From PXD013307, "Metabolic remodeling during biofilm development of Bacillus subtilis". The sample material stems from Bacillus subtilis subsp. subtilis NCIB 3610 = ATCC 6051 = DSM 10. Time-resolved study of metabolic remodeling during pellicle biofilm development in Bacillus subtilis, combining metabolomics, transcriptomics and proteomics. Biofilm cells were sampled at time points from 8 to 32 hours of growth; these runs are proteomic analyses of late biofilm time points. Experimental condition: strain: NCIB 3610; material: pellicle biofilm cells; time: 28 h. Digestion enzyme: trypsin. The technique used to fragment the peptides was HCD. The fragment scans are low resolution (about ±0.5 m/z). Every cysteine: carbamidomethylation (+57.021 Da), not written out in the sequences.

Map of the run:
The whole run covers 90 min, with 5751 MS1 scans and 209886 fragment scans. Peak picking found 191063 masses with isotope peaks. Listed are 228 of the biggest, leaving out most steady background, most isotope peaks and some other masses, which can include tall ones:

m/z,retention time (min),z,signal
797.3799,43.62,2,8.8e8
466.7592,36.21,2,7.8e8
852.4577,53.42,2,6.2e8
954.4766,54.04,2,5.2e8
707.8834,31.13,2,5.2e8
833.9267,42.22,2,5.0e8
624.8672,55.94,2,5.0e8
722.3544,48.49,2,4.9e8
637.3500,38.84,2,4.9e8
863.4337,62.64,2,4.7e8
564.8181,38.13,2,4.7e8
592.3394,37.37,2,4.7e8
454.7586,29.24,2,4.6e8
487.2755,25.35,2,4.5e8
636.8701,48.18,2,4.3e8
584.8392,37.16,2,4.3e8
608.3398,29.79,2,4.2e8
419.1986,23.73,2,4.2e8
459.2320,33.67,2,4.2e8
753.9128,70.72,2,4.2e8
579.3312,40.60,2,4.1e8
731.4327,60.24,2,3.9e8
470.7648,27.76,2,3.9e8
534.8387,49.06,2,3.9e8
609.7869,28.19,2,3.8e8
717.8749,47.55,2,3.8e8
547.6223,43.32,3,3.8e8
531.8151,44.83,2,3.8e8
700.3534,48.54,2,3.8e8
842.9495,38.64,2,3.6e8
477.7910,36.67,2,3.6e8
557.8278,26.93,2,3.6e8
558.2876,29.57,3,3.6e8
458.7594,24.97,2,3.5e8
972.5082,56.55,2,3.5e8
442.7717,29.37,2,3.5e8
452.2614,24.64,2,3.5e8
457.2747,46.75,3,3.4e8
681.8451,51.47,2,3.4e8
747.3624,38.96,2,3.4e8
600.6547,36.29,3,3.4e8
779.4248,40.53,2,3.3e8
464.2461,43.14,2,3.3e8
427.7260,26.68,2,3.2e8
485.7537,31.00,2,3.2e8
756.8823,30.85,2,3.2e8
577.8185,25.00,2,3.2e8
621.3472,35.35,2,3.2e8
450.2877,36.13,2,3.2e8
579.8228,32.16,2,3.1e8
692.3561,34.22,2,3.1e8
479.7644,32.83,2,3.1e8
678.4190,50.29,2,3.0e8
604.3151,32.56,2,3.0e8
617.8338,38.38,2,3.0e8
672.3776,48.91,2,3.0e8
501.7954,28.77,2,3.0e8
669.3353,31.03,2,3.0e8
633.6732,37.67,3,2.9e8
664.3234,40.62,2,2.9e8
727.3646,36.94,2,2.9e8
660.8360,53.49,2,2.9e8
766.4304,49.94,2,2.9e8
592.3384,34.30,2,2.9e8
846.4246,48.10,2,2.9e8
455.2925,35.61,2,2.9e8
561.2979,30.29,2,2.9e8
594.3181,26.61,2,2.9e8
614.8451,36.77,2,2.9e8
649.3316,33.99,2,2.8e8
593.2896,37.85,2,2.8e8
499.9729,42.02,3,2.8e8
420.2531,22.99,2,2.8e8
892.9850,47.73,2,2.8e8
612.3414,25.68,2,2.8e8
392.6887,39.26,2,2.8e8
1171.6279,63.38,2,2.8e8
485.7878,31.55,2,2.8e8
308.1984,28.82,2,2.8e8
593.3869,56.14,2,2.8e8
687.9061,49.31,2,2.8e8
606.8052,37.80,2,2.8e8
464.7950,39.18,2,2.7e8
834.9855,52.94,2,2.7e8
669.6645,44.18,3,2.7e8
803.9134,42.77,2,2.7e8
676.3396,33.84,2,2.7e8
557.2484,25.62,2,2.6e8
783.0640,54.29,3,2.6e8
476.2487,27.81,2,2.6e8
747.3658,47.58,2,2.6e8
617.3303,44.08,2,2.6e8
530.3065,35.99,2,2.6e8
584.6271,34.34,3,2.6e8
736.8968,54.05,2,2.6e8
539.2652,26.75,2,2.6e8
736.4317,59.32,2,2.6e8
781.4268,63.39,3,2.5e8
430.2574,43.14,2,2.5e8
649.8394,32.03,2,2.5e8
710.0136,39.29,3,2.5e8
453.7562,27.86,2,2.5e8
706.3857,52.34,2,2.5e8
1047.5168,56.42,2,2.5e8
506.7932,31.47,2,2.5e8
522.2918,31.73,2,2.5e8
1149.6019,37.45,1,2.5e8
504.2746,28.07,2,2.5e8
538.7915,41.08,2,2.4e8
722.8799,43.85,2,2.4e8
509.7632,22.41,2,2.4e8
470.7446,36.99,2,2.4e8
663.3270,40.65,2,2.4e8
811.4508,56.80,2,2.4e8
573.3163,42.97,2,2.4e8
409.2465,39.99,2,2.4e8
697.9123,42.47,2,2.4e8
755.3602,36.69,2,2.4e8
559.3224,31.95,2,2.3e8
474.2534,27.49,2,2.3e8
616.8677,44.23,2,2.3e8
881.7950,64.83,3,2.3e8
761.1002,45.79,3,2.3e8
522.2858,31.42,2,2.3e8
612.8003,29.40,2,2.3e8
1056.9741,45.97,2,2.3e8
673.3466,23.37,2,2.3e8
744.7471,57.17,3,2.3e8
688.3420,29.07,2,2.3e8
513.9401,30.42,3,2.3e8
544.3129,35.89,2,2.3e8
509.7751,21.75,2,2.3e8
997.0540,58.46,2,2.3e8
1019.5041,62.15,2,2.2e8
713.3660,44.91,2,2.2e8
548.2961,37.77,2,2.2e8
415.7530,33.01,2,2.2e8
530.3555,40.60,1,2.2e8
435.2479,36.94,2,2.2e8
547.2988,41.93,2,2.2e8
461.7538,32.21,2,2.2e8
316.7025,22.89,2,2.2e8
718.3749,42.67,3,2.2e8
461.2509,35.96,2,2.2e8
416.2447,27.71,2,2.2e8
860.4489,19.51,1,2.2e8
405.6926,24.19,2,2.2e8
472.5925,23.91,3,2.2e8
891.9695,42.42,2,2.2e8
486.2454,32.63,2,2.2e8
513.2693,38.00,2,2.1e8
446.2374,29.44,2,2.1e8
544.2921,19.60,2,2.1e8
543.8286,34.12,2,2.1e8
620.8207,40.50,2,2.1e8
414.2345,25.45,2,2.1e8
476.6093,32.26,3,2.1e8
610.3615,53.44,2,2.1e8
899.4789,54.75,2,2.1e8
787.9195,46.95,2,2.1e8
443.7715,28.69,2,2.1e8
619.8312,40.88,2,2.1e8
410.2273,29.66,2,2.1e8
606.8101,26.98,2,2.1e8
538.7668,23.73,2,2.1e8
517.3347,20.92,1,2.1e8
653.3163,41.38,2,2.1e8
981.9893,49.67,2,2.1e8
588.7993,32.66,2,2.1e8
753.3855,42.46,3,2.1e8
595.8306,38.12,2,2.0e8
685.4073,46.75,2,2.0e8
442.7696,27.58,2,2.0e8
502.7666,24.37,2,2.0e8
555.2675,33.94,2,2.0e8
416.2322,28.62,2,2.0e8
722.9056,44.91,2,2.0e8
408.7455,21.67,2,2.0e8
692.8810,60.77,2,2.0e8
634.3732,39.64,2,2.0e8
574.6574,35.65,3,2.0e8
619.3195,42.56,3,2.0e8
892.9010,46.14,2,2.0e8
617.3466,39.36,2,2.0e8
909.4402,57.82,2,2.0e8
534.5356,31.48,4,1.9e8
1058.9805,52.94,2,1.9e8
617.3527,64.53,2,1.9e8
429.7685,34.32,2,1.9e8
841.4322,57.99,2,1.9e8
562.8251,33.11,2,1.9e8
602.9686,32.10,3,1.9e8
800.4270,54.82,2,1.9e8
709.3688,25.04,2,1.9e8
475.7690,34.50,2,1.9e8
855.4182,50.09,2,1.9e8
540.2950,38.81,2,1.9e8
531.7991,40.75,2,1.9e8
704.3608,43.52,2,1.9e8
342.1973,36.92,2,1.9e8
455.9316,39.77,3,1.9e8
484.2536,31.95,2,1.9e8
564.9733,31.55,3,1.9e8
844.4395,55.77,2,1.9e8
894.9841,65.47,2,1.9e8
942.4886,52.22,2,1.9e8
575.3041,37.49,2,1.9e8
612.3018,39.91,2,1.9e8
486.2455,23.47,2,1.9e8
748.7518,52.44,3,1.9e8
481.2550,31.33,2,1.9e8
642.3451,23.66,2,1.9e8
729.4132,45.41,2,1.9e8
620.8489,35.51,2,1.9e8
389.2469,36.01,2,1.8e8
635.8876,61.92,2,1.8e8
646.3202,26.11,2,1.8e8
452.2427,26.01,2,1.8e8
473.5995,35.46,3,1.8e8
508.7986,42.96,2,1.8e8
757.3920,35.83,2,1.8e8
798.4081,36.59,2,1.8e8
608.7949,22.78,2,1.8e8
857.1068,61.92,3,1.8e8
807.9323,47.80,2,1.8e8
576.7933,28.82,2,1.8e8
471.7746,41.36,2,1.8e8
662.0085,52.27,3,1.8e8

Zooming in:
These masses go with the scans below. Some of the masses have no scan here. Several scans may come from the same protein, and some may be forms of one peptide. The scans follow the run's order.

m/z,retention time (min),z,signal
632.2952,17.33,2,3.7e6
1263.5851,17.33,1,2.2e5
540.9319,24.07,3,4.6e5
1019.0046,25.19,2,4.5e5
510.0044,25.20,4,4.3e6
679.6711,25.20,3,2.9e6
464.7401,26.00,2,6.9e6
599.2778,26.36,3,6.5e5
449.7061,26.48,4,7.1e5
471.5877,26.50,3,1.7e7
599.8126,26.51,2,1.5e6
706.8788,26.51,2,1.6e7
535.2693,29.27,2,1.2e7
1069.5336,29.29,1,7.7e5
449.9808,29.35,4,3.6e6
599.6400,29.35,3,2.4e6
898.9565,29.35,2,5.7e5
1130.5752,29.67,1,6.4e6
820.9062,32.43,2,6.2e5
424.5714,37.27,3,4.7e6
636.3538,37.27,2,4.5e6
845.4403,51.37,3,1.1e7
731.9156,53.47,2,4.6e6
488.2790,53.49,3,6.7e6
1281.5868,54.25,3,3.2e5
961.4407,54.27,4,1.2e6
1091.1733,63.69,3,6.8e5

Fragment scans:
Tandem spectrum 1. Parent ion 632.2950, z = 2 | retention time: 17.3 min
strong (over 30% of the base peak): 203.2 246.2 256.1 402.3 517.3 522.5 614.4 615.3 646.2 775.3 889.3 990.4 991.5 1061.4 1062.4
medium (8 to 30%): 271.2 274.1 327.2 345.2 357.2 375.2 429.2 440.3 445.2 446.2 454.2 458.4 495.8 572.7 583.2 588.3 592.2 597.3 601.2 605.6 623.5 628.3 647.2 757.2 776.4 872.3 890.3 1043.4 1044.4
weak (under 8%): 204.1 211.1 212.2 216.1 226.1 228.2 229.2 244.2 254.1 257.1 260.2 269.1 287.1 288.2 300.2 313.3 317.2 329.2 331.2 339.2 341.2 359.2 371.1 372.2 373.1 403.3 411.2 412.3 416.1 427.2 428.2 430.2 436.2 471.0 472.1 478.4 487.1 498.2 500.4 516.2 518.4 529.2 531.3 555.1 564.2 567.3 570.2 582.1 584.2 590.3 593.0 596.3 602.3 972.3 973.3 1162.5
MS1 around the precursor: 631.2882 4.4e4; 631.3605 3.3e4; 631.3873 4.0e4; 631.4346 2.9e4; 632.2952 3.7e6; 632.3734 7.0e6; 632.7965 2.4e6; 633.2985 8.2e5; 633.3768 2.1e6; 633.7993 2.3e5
Leading candidate: TTATNEEDGVAR
Assignment confidence: very high, 99%
Peak assignments: 203.2 b2, 229.2 y2-NH3, 246.2 y2 or a3, 256.1 b3-H2O, 274.1 b3, 327.2 y3-H2O, 345.2 y3, 357.2 b4-H2O, 375.2 b4, 402.3 y4, 403.3 y4+i, 445.2 y8²⁺, 472.1 b5-NH3, 495.8 y9²⁺, 517.3 y5, 518.4 y5+i, 572.7 y11-H2O²⁺, 590.3 a6, 601.2 b6-NH3, 602.3 b6-NH3+i, 623.5 precursor-H2O²⁺, 628.3 y6-H2O, 646.2 y6, 647.2 y6+i, 757.2 y7-H2O, 775.3 y7, 776.4 y7+i, 872.3 y8-NH3, 889.3 y8, 890.3 y8+i, 990.4 y9, 991.5 y9+i, 1043.4 y10-H2O, 1044.4 y10-NH3, 1061.4 y10, 1062.4 y10+i, 1162.5 y11

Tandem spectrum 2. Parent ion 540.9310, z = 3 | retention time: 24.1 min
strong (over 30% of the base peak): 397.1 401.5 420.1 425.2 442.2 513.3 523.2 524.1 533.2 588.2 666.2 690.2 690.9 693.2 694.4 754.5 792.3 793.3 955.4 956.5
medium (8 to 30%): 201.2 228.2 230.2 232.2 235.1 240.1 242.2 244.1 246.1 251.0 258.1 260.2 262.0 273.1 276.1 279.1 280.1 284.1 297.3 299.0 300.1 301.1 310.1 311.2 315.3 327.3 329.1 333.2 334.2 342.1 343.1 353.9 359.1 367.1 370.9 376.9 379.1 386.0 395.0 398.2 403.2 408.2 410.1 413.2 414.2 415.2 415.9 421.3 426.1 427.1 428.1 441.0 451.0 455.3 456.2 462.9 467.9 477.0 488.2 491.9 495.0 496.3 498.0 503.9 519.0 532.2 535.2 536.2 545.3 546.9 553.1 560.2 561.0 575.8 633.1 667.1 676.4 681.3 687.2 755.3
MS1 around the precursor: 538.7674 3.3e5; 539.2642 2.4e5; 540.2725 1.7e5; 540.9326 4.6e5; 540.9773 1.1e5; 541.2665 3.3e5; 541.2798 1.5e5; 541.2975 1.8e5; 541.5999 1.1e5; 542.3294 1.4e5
Leading candidate: LKDDGHYVCISTGR
Assignment confidence: very high, 99%
Peak assignments: 242.2 b2, 397.1 y7²⁺, 401.5 b10³⁺, 403.2 y4-NH3, 420.1 y4, 421.3 y4+i, 533.2 y5, 546.9 y9²⁺, 666.2 b6, 667.1 b6+i, 690.2 y12²⁺, 693.2 y6, 754.5 y13²⁺, 792.3 y7, 793.3 y7+i, 955.4 y8, 956.5 y8+i

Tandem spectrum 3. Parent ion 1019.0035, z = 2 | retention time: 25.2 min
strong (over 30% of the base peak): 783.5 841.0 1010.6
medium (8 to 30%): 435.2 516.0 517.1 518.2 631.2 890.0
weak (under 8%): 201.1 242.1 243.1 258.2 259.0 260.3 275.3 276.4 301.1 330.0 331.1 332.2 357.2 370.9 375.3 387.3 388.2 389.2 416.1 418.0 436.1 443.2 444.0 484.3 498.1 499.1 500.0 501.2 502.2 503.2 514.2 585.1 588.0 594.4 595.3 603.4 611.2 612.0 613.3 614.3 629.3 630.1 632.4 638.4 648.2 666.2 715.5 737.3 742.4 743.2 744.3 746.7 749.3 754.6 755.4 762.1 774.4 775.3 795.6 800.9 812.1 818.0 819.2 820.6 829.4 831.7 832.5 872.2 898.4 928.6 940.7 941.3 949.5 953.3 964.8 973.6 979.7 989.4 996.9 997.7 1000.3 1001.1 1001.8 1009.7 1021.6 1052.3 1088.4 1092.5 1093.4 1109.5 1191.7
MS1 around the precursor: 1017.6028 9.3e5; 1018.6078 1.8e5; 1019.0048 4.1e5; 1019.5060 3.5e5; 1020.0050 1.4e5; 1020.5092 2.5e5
Against scan 2, the neutral mass is about 416.22 Da heavier. Shared peaks include scan 2's b2 and b6. Moved by the same mass: that scan's y5 to 949.5 (y8 here), y6 to 1109.5 (y9 here).
Leading candidate: LKDDGHYVCISTGRPYR
Assignment confidence: very high, 99%
Peak assignments: 242.1 b2, 435.2 y3, 436.1 y3+i, 631.2 y5-NH3, 632.4 y5-NH3+i, 666.2 b6, 783.5 y13²⁺, 829.4 b7, 841.0 y14²⁺, 928.6 b8, 949.5 y8, 1088.4 b9, 1092.5 y9-NH3, 1093.4 y9-NH3+i, 1109.5 y9, 1191.7 y10-NH3

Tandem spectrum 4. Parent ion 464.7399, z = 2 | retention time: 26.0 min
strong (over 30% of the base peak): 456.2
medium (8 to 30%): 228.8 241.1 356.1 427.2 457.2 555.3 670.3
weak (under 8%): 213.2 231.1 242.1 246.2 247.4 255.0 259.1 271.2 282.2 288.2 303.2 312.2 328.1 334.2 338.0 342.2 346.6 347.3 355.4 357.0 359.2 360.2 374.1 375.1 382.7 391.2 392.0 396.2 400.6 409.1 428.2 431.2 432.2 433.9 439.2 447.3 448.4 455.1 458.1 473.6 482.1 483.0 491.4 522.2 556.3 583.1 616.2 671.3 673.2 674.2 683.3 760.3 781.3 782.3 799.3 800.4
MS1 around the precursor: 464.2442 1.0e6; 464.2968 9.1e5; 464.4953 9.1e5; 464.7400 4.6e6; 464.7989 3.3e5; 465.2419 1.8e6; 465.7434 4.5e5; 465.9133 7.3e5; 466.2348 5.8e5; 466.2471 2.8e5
Leading candidate: EEDVPAIR
Assignment confidence: very high, 99%
Peak assignments: 228.8 y4²⁺, 231.1 a2, 241.1 b2-H2O, 259.1 b2, 271.2 y2-NH3, 288.2 y2, 356.1 b3-H2O, 359.2 y3, 360.2 y3+i, 374.1 b3, 375.1 b3+i, 439.2 y4-NH3, 456.2 y4, 457.2 y4+i, 555.3 y5, 556.3 y5+i, 670.3 y6, 671.3 y6+i, 782.3 y7-NH3, 799.3 y7

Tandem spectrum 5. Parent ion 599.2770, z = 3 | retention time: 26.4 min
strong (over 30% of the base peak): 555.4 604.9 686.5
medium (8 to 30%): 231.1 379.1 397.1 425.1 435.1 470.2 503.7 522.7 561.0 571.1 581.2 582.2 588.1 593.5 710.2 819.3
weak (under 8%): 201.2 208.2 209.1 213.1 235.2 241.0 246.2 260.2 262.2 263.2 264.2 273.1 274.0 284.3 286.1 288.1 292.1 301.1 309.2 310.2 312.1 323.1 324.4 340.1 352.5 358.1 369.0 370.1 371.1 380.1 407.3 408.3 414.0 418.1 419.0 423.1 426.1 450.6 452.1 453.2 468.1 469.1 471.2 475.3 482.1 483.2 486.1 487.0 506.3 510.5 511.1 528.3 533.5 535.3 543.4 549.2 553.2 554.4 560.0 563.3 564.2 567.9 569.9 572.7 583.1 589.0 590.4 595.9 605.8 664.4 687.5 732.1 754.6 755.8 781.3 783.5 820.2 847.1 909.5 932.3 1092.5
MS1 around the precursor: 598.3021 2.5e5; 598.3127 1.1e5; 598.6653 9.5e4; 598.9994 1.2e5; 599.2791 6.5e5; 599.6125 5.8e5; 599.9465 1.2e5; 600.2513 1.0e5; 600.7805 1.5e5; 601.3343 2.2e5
Compared with scan 3, this peptide measures about 241.18 Da lighter. The peaks in common include scan 3's y3. Shifted by that mass: scan 3's b6 to 425.1 (b4 here), b7 to 588.1 (b5 here).
Leading candidate: DDGHYVCISTGRPYR
Assignment confidence: very high, 99%
Peak assignments: 231.1 b2, 288.1 b3, 397.1 a4, 425.1 b4, 426.1 b4+i, 435.1 y3, 503.7 y12³⁺, 522.7 y13³⁺, 555.4 y9²⁺, 561.0 y14³⁺, 588.1 b5, 589.0 b5+i, 593.5 precursor-H2O³⁺, 604.9 y10²⁺, 686.5 y11²⁺, 819.3 y7-NH3 or a7

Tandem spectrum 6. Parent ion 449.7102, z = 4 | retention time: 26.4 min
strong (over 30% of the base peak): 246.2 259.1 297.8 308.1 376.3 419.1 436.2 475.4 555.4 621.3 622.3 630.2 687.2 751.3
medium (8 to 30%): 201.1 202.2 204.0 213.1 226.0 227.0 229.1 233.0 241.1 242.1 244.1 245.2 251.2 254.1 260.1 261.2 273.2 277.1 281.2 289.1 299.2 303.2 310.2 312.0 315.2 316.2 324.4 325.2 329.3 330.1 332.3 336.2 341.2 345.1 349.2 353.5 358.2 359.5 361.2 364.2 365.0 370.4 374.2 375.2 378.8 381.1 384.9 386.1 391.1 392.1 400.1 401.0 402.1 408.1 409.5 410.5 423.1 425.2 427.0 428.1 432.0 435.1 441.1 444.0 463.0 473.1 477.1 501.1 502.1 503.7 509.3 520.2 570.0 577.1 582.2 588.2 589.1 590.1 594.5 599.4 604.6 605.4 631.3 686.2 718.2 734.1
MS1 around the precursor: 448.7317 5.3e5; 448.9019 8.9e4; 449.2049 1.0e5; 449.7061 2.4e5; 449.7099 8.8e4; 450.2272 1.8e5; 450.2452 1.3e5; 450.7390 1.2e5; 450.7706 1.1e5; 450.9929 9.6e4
The same neutral mass as scan 5, at another charge and at about the same time. Recurring here: that scan's b4, b5, y3 and y9²⁺.
Leading candidate: DDGHYVCISTGRPYR
Assignment confidence: very high, 99%
Peak assignments: 419.1 y7²⁺, 425.2 b4, 435.1 y3, 475.4 y8²⁺, 555.4 y9²⁺, 588.2 b5, 687.2 b6

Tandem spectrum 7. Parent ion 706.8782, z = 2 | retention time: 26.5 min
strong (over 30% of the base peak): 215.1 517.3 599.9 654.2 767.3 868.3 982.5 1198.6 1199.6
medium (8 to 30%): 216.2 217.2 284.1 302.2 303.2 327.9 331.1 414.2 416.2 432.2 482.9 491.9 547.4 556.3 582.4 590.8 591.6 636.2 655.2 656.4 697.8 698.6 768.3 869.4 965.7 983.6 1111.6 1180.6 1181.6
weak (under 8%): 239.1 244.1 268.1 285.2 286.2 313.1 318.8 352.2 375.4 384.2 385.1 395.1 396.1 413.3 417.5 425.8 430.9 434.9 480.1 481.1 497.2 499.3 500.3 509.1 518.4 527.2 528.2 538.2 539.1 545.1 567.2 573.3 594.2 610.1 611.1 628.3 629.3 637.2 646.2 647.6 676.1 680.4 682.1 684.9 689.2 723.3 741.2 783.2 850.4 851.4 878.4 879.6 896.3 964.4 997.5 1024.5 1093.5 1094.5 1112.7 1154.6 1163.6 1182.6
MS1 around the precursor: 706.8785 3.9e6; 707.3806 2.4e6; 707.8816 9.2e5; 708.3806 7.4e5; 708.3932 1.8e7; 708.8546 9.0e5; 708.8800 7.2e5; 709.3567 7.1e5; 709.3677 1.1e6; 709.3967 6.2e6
Leading candidate: TISENTLHTIQR
Assignment confidence: very high, 99%
Peak assignments: 215.1 b2, 284.1 b3-H2O, 286.2 y2-NH3, 302.2 b3, 303.2 y2, 413.3 b4-H2O, 414.2 b4-NH3, 416.2 y3, 482.9 y8-H2O²⁺, 491.9 y8²⁺, 500.3 y4-NH3, 517.3 y4, 518.4 y4+i, 527.2 b5-H2O, 590.8 y10-H2O²⁺, 599.9 y10²⁺, 628.3 b6-H2O, 646.2 b6, 654.2 y5, 655.2 y5+i, 697.8 precursor-H2O²⁺, 767.3 y6, 768.3 y6+i, 850.4 y7-H2O, 868.3 y7, 869.4 y7+i, 878.4 b8-H2O, 879.6 b8-H2O+i, 896.3 b8, 964.4 y8-H2O, 982.5 y8, 983.6 y8+i, 997.5 b9, 1094.5 y9-NH3, 1111.6 y9, 1112.7 y9+i, 1180.6 y10-H2O, 1181.6 y10-NH3, 1182.6 y10-NH3+i, 1198.6 y10, 1199.6 y10+i

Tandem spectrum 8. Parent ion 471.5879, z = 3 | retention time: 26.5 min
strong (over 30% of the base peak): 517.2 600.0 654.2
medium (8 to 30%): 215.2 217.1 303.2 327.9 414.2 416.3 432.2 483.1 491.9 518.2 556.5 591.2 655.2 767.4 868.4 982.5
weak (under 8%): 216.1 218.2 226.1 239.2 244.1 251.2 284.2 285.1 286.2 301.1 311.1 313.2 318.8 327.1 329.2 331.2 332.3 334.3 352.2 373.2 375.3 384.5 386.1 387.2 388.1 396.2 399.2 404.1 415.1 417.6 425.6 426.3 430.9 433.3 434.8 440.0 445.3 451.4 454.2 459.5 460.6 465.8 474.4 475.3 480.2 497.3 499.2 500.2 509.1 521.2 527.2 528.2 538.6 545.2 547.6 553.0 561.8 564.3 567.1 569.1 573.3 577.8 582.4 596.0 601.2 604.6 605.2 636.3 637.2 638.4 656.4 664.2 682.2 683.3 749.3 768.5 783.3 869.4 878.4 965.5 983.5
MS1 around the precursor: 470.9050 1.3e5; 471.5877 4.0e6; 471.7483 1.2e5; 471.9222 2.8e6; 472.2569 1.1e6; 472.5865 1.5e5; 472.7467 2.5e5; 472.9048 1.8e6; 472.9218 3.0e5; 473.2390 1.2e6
The same neutral mass as scan 7, at another charge and at about the same time. Recurring here: scan 7's y3, y4, y5, y6, y7, y8, y8²⁺ and y10²⁺.
Leading candidate: TISENTLHTIQR
Assignment confidence: very high, 99%
Peak assignments: 215.2 b2, 303.2 y2, 327.9 y5²⁺, 416.3 y3, 434.8 y7²⁺, 483.1 y8-H2O²⁺ or y8-NH3²⁺, 491.9 y8²⁺, 517.2 y4, 518.2 y4+i, 527.2 b5-H2O, 545.2 b5, 556.5 y9²⁺, 591.2 y10-NH3²⁺ or y10-H2O²⁺, 600.0 y10²⁺, 636.3 y5-H2O, 654.2 y5, 655.2 y5+i, 767.4 y6, 768.5 y6+i, 868.4 y7, 869.4 y7+i, 982.5 y8, 983.5 y8+i

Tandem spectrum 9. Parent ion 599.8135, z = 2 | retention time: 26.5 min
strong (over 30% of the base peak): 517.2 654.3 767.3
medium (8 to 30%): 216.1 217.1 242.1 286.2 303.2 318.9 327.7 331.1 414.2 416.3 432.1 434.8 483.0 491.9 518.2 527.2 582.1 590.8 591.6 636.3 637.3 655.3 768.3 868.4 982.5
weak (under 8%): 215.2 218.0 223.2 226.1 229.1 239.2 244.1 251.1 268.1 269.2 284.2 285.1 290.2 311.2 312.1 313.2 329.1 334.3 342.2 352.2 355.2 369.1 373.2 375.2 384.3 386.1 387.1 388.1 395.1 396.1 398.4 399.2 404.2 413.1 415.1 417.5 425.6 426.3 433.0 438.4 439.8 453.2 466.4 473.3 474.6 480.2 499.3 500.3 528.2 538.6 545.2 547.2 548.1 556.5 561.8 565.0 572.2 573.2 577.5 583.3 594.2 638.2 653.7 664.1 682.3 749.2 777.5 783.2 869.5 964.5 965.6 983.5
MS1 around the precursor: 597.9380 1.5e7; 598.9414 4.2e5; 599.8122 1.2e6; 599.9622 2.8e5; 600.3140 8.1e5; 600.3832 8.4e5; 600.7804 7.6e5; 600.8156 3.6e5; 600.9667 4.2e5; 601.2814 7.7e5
Relative to scan 7, this peptide measures about 214.13 Da lighter. The two peak together, so the shorter may have broken off the longer in the ion source. Shared peaks include scan 7's y2, y3, y4, y5, y6, y7, y8 and y8²⁺. Shifted by that mass: scan 7's b6 to 432.1 (b4 here), b8 to 682.3 (b6 here).
Leading candidate: SENTLHTIQR
Assignment confidence: very high, 99%
Peak assignments: 217.1 b2, 286.2 y2-NH3, 303.2 y2, 318.9 y5-H2O²⁺, 327.7 y5²⁺, 331.1 b3, 404.2 a4, 414.2 b4-H2O, 416.3 y3, 432.1 b4, 433.0 b4+i, 434.8 y7²⁺, 491.9 y8²⁺, 499.3 y4-H2O, 517.2 y4, 518.2 y4+i, 527.2 b5-H2O, 545.2 b5, 590.8 precursor-H2O²⁺, 636.3 y5-H2O, 654.3 y5, 655.3 y5+i, 682.3 b6, 767.3 y6, 768.3 y6+i, 868.4 y7, 869.5 y7+i, 964.5 y8-H2O, 982.5 y8, 983.5 y8+i

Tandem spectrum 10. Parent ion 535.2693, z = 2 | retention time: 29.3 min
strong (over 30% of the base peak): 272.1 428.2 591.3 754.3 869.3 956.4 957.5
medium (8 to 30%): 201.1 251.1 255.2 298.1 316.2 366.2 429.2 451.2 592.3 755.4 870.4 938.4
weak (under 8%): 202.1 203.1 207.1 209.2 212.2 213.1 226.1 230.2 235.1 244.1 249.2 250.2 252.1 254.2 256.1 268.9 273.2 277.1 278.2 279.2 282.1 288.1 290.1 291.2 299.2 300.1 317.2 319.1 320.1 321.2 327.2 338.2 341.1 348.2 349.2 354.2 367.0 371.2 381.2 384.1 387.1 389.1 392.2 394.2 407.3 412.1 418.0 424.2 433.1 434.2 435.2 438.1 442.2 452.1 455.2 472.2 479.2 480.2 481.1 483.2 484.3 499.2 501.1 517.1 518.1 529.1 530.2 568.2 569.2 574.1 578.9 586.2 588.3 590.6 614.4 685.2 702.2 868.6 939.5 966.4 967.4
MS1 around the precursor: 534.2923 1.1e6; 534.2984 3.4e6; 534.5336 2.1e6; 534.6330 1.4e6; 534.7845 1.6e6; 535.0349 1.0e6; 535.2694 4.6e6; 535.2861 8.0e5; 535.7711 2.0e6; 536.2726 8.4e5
Leading candidate: ISDYYGVPR
Assignment confidence: very high, 99%
Peak assignments: 201.1 b2, 272.1 y2, 288.1 a3, 298.1 b3-H2O, 316.2 b3, 371.2 y3, 428.2 y4, 429.2 y4+i, 451.2 a4, 479.2 b4, 591.3 y5, 592.3 y5+i, 754.3 y6, 755.4 y6+i, 869.3 y7, 870.4 y7+i, 938.4 y8-H2O, 939.5 y8-H2O+i, 956.4 y8, 957.5 y8+i

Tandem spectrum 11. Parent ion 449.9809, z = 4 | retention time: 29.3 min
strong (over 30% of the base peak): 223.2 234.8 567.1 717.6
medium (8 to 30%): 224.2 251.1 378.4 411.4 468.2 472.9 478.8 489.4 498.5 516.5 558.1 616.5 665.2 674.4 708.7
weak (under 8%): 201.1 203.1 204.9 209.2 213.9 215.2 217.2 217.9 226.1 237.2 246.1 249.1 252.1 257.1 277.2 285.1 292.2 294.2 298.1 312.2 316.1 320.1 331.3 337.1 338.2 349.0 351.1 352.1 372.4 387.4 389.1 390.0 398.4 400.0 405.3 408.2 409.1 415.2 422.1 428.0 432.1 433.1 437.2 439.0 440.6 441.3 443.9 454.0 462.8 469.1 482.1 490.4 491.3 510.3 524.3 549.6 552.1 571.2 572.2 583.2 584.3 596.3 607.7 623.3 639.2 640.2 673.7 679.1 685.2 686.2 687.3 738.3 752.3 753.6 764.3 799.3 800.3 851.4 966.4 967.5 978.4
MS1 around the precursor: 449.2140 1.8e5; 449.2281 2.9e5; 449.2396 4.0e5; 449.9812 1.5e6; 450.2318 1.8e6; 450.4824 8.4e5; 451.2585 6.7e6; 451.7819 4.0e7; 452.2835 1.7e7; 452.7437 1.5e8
Leading candidate: SYLSDVHAEVIDHRR
Assignment confidence: very high, 99%
Peak assignments: 223.2 a2, 234.8 y3²⁺, 251.1 b2, 378.4 y9³⁺, 411.4 y10³⁺, 437.2 b8²⁺, 462.8 y7²⁺, 468.2 y3, 469.1 y3+i, 478.8 y12³⁺, 498.5 y8²⁺, 516.5 y13³⁺, 567.1 y9²⁺, 616.5 y10²⁺, 665.2 b6 or b12²⁺, 708.7 y12-H2O²⁺ or y12-NH3²⁺, 717.6 y12²⁺

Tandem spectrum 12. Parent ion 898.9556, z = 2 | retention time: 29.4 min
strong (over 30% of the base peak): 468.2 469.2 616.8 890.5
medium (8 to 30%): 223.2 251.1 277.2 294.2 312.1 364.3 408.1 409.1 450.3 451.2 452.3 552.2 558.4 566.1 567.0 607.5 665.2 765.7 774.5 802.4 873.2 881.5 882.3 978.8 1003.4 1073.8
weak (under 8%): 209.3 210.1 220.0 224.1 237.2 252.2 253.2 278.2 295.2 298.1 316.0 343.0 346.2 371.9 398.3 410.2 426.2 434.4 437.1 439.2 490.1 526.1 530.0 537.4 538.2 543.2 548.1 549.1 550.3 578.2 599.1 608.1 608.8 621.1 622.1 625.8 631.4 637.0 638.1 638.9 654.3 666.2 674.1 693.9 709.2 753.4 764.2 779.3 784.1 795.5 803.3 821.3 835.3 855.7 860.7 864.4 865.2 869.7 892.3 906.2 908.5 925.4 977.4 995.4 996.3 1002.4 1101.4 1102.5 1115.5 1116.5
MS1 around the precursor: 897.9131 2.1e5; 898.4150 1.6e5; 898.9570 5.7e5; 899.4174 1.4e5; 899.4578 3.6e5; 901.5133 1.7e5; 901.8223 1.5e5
The same neutral mass as scan 11, in a different charge state and at about the same time. Recurring here: scan 11's b2, y3, y9²⁺ and y10²⁺.
Leading candidate: SYLSDVHAEVIDHRR
Assignment confidence: high, 90%
Other contenders: SYLSDVHAEVIDRHR [very low, 10%]
The order of two neighbouring residues is in doubt.
Peak assignments (best match): 223.2 a2, 251.1 b2, 346.2 b3-H2O, 364.3 b3, 450.3 y3-H2O, 451.2 b4, 468.2 y3, 538.2 a5, 566.1 b5, 567.0 y9²⁺, 616.8 y10²⁺, 665.2 b6, 666.2 b6+i, 795.5 y6, 802.4 b7, 803.3 b7+i, 873.2 b8, 977.4 y8-H2O, 995.4 y8, 1002.4 b9, 1101.4 b10, 1102.5 b10+i, 1115.5 y9-NH3, 1116.5 y9-NH3+i

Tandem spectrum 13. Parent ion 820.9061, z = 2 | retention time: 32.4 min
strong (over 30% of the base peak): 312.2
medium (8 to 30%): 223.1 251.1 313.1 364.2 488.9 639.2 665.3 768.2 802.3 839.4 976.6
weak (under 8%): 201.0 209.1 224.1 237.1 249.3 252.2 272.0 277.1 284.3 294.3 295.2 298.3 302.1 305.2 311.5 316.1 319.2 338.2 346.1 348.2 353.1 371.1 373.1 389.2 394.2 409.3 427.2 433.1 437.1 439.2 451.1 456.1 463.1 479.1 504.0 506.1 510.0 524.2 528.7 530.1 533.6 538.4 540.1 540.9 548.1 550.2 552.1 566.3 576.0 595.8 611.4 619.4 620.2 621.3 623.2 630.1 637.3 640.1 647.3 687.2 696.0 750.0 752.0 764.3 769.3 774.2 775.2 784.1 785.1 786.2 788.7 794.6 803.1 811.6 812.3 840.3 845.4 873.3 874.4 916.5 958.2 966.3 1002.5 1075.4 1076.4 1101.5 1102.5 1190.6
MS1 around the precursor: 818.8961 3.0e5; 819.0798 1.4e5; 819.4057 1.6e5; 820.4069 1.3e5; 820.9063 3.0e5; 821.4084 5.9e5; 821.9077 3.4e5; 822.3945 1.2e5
Relative to scan 11, the neutral mass is about 156.10 Da lighter. The peaks in common include that scan's b2. Moved by the same mass, divided by the ion's charge: that scan's y3 to 312.2 (y2 here), y9²⁺ to 488.9 (y8²⁺ here).
Leading candidate: SYLSDVHAEVIDHR
Assignment confidence: very high, 99%
Peak assignments: 223.1 a2, 251.1 b2, 294.3 y2-H2O, 312.2 y2, 364.2 b3, 427.2 y3, 488.9 y8²⁺, 540.1 y4, 540.9 y4+i, 548.1 b5-H2O, 566.3 b5, 639.2 y5, 640.1 y5+i, 647.3 b6-H2O, 665.3 b6, 696.0 y12²⁺, 768.2 y6, 769.3 y6+i, 802.3 b7, 803.1 b7+i, 839.4 y7, 840.3 y7+i, 873.3 b8, 874.4 b8+i, 976.6 y8, 1002.5 b9, 1075.4 y9, 1076.4 y9+i, 1101.5 b10, 1102.5 b10+i, 1190.6 y10

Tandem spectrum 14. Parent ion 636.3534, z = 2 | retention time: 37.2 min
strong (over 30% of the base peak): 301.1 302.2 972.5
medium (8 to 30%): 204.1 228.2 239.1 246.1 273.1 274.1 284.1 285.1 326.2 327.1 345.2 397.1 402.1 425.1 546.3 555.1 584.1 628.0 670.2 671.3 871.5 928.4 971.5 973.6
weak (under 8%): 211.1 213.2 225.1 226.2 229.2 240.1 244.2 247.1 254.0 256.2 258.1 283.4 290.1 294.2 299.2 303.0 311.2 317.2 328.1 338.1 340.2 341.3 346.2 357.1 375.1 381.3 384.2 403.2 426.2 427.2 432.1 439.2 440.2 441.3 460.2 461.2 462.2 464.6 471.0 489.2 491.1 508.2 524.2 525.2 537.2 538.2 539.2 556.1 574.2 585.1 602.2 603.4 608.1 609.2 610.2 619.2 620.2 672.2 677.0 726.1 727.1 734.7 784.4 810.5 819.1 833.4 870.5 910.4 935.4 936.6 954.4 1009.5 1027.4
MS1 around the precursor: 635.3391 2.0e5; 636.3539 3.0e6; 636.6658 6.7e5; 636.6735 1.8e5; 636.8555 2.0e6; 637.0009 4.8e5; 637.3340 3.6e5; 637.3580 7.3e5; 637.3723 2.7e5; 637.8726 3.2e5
Leading candidate: YHTSLPLDVVK
Assignment confidence: very high, 99%
Peak assignments: 228.2 y2-H2O, 246.1 y2, 273.1 a2, 301.1 b2, 345.2 y3, 384.2 b3-H2O, 402.1 b3, 403.2 b3+i, 460.2 y4, 489.2 b4, 602.2 b5, 670.2 y6, 671.3 a6, 870.5 y8, 971.5 y9

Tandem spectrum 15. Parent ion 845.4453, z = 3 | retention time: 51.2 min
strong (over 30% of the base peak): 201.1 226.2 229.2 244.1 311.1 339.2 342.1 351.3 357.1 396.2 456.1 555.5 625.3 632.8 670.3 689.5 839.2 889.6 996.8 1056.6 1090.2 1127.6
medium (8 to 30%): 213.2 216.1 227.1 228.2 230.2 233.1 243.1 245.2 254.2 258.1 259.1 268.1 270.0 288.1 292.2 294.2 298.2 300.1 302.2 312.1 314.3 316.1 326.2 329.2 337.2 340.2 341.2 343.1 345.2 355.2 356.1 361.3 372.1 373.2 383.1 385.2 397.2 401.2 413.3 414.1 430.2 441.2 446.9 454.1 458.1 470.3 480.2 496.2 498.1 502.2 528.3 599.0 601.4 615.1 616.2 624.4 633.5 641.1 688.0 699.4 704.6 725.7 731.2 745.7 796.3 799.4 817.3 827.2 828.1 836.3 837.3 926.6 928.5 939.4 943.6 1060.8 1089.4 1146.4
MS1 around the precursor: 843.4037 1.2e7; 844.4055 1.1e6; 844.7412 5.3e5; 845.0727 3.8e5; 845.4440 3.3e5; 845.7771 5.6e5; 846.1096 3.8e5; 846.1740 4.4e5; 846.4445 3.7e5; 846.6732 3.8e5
Against scan 4, this peptide measures about 1605.85 Da heavier. Shared peaks include scan 4's y2, y4, y5, y6 and y7.
Leading candidate: ENLGEDVTSVLIHAKEEDVPAIR
Assignment confidence: very high, 99%
Peak assignments: 216.1 a2, 244.1 b2, 288.1 y2, 329.2 a3, 339.2 b3-H2O, 341.2 y3-H2O, 357.1 b3, 396.2 b4-H2O, 456.1 y4, 555.5 y5, 632.8 y11²⁺, 670.3 y6, 689.5 y12²⁺, 704.6 b13²⁺, 799.4 y7, 839.2 y15²⁺, 889.6 y16²⁺, 928.5 y8, 996.8 y18²⁺, 1056.6 y9, 1127.6 y10, 1146.4 y21²⁺

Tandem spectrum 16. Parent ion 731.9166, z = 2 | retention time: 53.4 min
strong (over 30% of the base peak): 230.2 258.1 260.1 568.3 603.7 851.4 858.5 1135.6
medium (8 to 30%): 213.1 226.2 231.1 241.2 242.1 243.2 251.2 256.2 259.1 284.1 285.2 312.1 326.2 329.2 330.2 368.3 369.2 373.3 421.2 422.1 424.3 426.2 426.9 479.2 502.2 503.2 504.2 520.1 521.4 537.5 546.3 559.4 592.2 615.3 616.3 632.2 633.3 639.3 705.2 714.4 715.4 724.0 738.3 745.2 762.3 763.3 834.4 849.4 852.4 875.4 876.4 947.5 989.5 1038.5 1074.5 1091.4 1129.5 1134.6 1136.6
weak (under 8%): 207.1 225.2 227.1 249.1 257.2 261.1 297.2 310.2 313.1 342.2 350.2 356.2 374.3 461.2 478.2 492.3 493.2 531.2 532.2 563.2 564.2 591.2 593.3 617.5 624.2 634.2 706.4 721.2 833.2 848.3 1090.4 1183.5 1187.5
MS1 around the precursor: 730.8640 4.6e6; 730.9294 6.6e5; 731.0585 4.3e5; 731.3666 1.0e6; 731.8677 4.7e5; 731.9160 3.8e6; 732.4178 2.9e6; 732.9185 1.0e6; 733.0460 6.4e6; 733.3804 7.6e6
Leading candidate: WAAPWHVIEIIK
Assignment confidence: very high, 99%
Peak assignments: 230.2 a2, 258.1 b2, 260.1 y2, 329.2 b3, 356.2 y3-NH3, 373.3 y3, 426.2 b4, 502.2 y4, 568.3 y9²⁺, 603.7 y10²⁺, 615.3 y5, 714.4 y6, 721.2 a6, 848.3 b7, 851.4 y7, 1090.4 b9, 1134.6 y9, 1187.5 y10-H2O

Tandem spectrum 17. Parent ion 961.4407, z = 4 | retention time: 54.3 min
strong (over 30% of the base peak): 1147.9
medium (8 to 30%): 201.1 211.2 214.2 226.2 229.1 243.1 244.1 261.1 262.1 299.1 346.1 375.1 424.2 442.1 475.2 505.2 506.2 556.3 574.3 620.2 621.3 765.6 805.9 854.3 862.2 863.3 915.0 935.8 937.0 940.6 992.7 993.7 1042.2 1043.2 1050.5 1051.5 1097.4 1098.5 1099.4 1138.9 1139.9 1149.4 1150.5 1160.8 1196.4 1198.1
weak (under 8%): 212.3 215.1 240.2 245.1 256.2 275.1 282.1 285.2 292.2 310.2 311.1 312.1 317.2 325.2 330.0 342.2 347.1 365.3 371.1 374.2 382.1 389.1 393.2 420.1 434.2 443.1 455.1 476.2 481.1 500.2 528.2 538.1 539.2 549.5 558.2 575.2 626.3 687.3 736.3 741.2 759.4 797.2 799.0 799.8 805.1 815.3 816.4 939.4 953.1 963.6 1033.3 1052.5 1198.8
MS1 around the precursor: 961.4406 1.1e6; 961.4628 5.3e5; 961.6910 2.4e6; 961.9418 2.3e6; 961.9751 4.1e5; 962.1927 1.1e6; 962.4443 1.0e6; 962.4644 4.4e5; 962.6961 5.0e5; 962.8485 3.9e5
Leading candidate: SSSMYYQQMELTTPIVNFNGAFVHHPQDDSWGR
Assignment confidence: very high, 99%
Peak assignments: 262.1 b3, 375.1 b4-H2O, 393.2 b4, 505.2 y4, 528.2 a5, 538.1 b5-H2O, 620.2 y5, 863.3 y7, 992.7 y17²⁺, 1042.2 y18²⁺ or y27³⁺, 1097.4 y9, 1098.5 y19²⁺

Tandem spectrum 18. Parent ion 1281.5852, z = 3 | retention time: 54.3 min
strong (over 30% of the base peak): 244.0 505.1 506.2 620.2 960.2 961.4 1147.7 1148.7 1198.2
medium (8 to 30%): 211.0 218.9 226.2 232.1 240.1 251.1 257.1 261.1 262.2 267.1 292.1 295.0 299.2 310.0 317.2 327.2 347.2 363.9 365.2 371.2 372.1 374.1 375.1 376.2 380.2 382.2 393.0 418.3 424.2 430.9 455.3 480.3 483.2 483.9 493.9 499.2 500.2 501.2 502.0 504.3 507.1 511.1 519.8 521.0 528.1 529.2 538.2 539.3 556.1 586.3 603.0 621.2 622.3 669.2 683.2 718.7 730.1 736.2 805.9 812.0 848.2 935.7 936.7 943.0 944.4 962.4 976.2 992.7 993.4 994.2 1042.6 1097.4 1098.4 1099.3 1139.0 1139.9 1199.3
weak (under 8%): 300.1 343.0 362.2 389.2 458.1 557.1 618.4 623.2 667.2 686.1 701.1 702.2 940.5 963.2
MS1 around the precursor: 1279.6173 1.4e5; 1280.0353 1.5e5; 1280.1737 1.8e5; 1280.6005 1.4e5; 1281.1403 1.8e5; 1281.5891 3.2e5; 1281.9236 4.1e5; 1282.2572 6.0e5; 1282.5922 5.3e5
Same neutral mass as scan 17, in a different charge state and at about the same time. The peaks in common include that scan's b3, b4, y4, y5, y9 and y17²⁺.
Leading candidate: SSSMYYQQMELTTPIVNFNGAFVHHPQDDSWGR
Assignment confidence: high, 90%
Peak assignments: 232.1 y2, 244.0 b3-H2O, 262.2 b3, 393.0 b4, 418.3 y3, 505.1 y4, 556.1 b5, 557.1 b5+i, 620.2 y5, 667.2 y11²⁺, 701.1 b6-H2O, 935.7 y16²⁺, 960.2 y8, 992.7 y17²⁺, 1097.4 y9

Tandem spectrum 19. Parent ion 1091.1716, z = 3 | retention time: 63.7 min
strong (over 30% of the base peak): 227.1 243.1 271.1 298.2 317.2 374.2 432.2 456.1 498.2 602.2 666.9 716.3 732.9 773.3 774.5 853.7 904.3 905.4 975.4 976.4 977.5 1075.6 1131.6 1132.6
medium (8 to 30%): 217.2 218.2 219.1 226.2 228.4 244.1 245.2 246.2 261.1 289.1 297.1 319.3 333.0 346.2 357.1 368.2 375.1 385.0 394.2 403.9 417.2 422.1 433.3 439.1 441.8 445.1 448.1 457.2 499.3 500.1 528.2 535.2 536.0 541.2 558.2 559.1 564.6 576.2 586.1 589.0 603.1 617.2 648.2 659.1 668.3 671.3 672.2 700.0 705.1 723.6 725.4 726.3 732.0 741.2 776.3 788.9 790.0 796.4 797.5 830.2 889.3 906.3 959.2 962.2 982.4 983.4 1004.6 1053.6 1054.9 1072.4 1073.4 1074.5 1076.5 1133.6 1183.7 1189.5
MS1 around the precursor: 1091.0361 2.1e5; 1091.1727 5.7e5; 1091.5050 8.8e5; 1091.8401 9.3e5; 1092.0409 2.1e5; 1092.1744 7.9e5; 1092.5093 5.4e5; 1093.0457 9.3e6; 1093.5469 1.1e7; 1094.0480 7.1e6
Leading candidate: IIAFGDEDNDLEMLEFAGCGVAMGNGIDAVK
Assignment confidence: very high, 99%
Peak assignments: 227.1 b2, 246.2 y2, 298.2 b3, 317.2 y3, 432.2 y4, 433.3 y4+i, 445.1 b4, 602.2 y6, 617.2 b6, 716.3 y7, 773.3 y8, 853.7 b15²⁺, 904.3 y9, 905.4 y9+i, 975.4 y10 or b9, 1072.4 b10-H2O, 1074.5 y11, 1131.6 y12, 1132.6 y12+i

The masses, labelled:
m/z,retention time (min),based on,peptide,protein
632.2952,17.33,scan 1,TTATNEEDGVAR,yitU
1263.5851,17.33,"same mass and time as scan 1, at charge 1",TTATNEEDGVAR,yitU
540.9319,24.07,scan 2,LKDDGHYVCISTGR,yitU
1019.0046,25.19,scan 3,LKDDGHYVCISTGRPYR,yitU
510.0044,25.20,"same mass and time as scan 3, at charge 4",LKDDGHYVCISTGRPYR,yitU
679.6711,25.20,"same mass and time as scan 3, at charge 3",LKDDGHYVCISTGRPYR,yitU
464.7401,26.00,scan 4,EEDVPAIR,yitU
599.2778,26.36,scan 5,DDGHYVCISTGRPYR,yitU
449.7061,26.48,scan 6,DDGHYVCISTGRPYR,yitU
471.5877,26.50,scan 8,TISENTLHTIQR,yitU
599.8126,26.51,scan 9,SENTLHTIQR,yitU
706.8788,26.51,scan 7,TISENTLHTIQR,yitU
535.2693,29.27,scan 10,ISDYYGVPR,yitU
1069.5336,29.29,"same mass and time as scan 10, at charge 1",ISDYYGVPR,yitU
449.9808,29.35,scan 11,SYLSDVHAEVIDHRR,yitU
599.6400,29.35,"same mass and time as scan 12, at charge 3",SYLSDVHAEVIDHRR,yitU
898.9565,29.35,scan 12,SYLSDVHAEVIDHRR,yitU
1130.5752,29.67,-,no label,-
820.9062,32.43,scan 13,SYLSDVHAEVIDHR,yitU
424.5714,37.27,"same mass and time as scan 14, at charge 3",YHTSLPLDVVK,yitU
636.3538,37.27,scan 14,YHTSLPLDVVK,yitU
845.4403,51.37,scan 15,ENLGEDVTSVLIHAKEEDVPAIR,yitU
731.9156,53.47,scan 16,WAAPWHVIEIIK,yitU
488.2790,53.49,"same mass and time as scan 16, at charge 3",WAAPWHVIEIIK,yitU
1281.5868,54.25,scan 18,SSSMYYQQMELTTPIVNFNGAFVHHPQDDSWGR,yitU
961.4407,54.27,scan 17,SSSMYYQQMELTTPIVNFNGAFVHHPQDDSWGR,yitU
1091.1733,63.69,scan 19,IIAFGDEDNDLEMLEFAGCGVAMGNGIDAVK,yitU

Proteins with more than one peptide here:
- Scans 1, 2, 3, 4, 5, 6, 7, 8, 9, 10, 11, 12, 13, 14, 15, 16, 17, 18 and 19: 15 peptides of 5-amino-6-(5-phospho-D-ribitylamino)uracil phosphatase YitU (yitU, P70947). These scans cover residues 22-94, 143-192, 204-212, 215-245 and 251-262 of its 270 residues.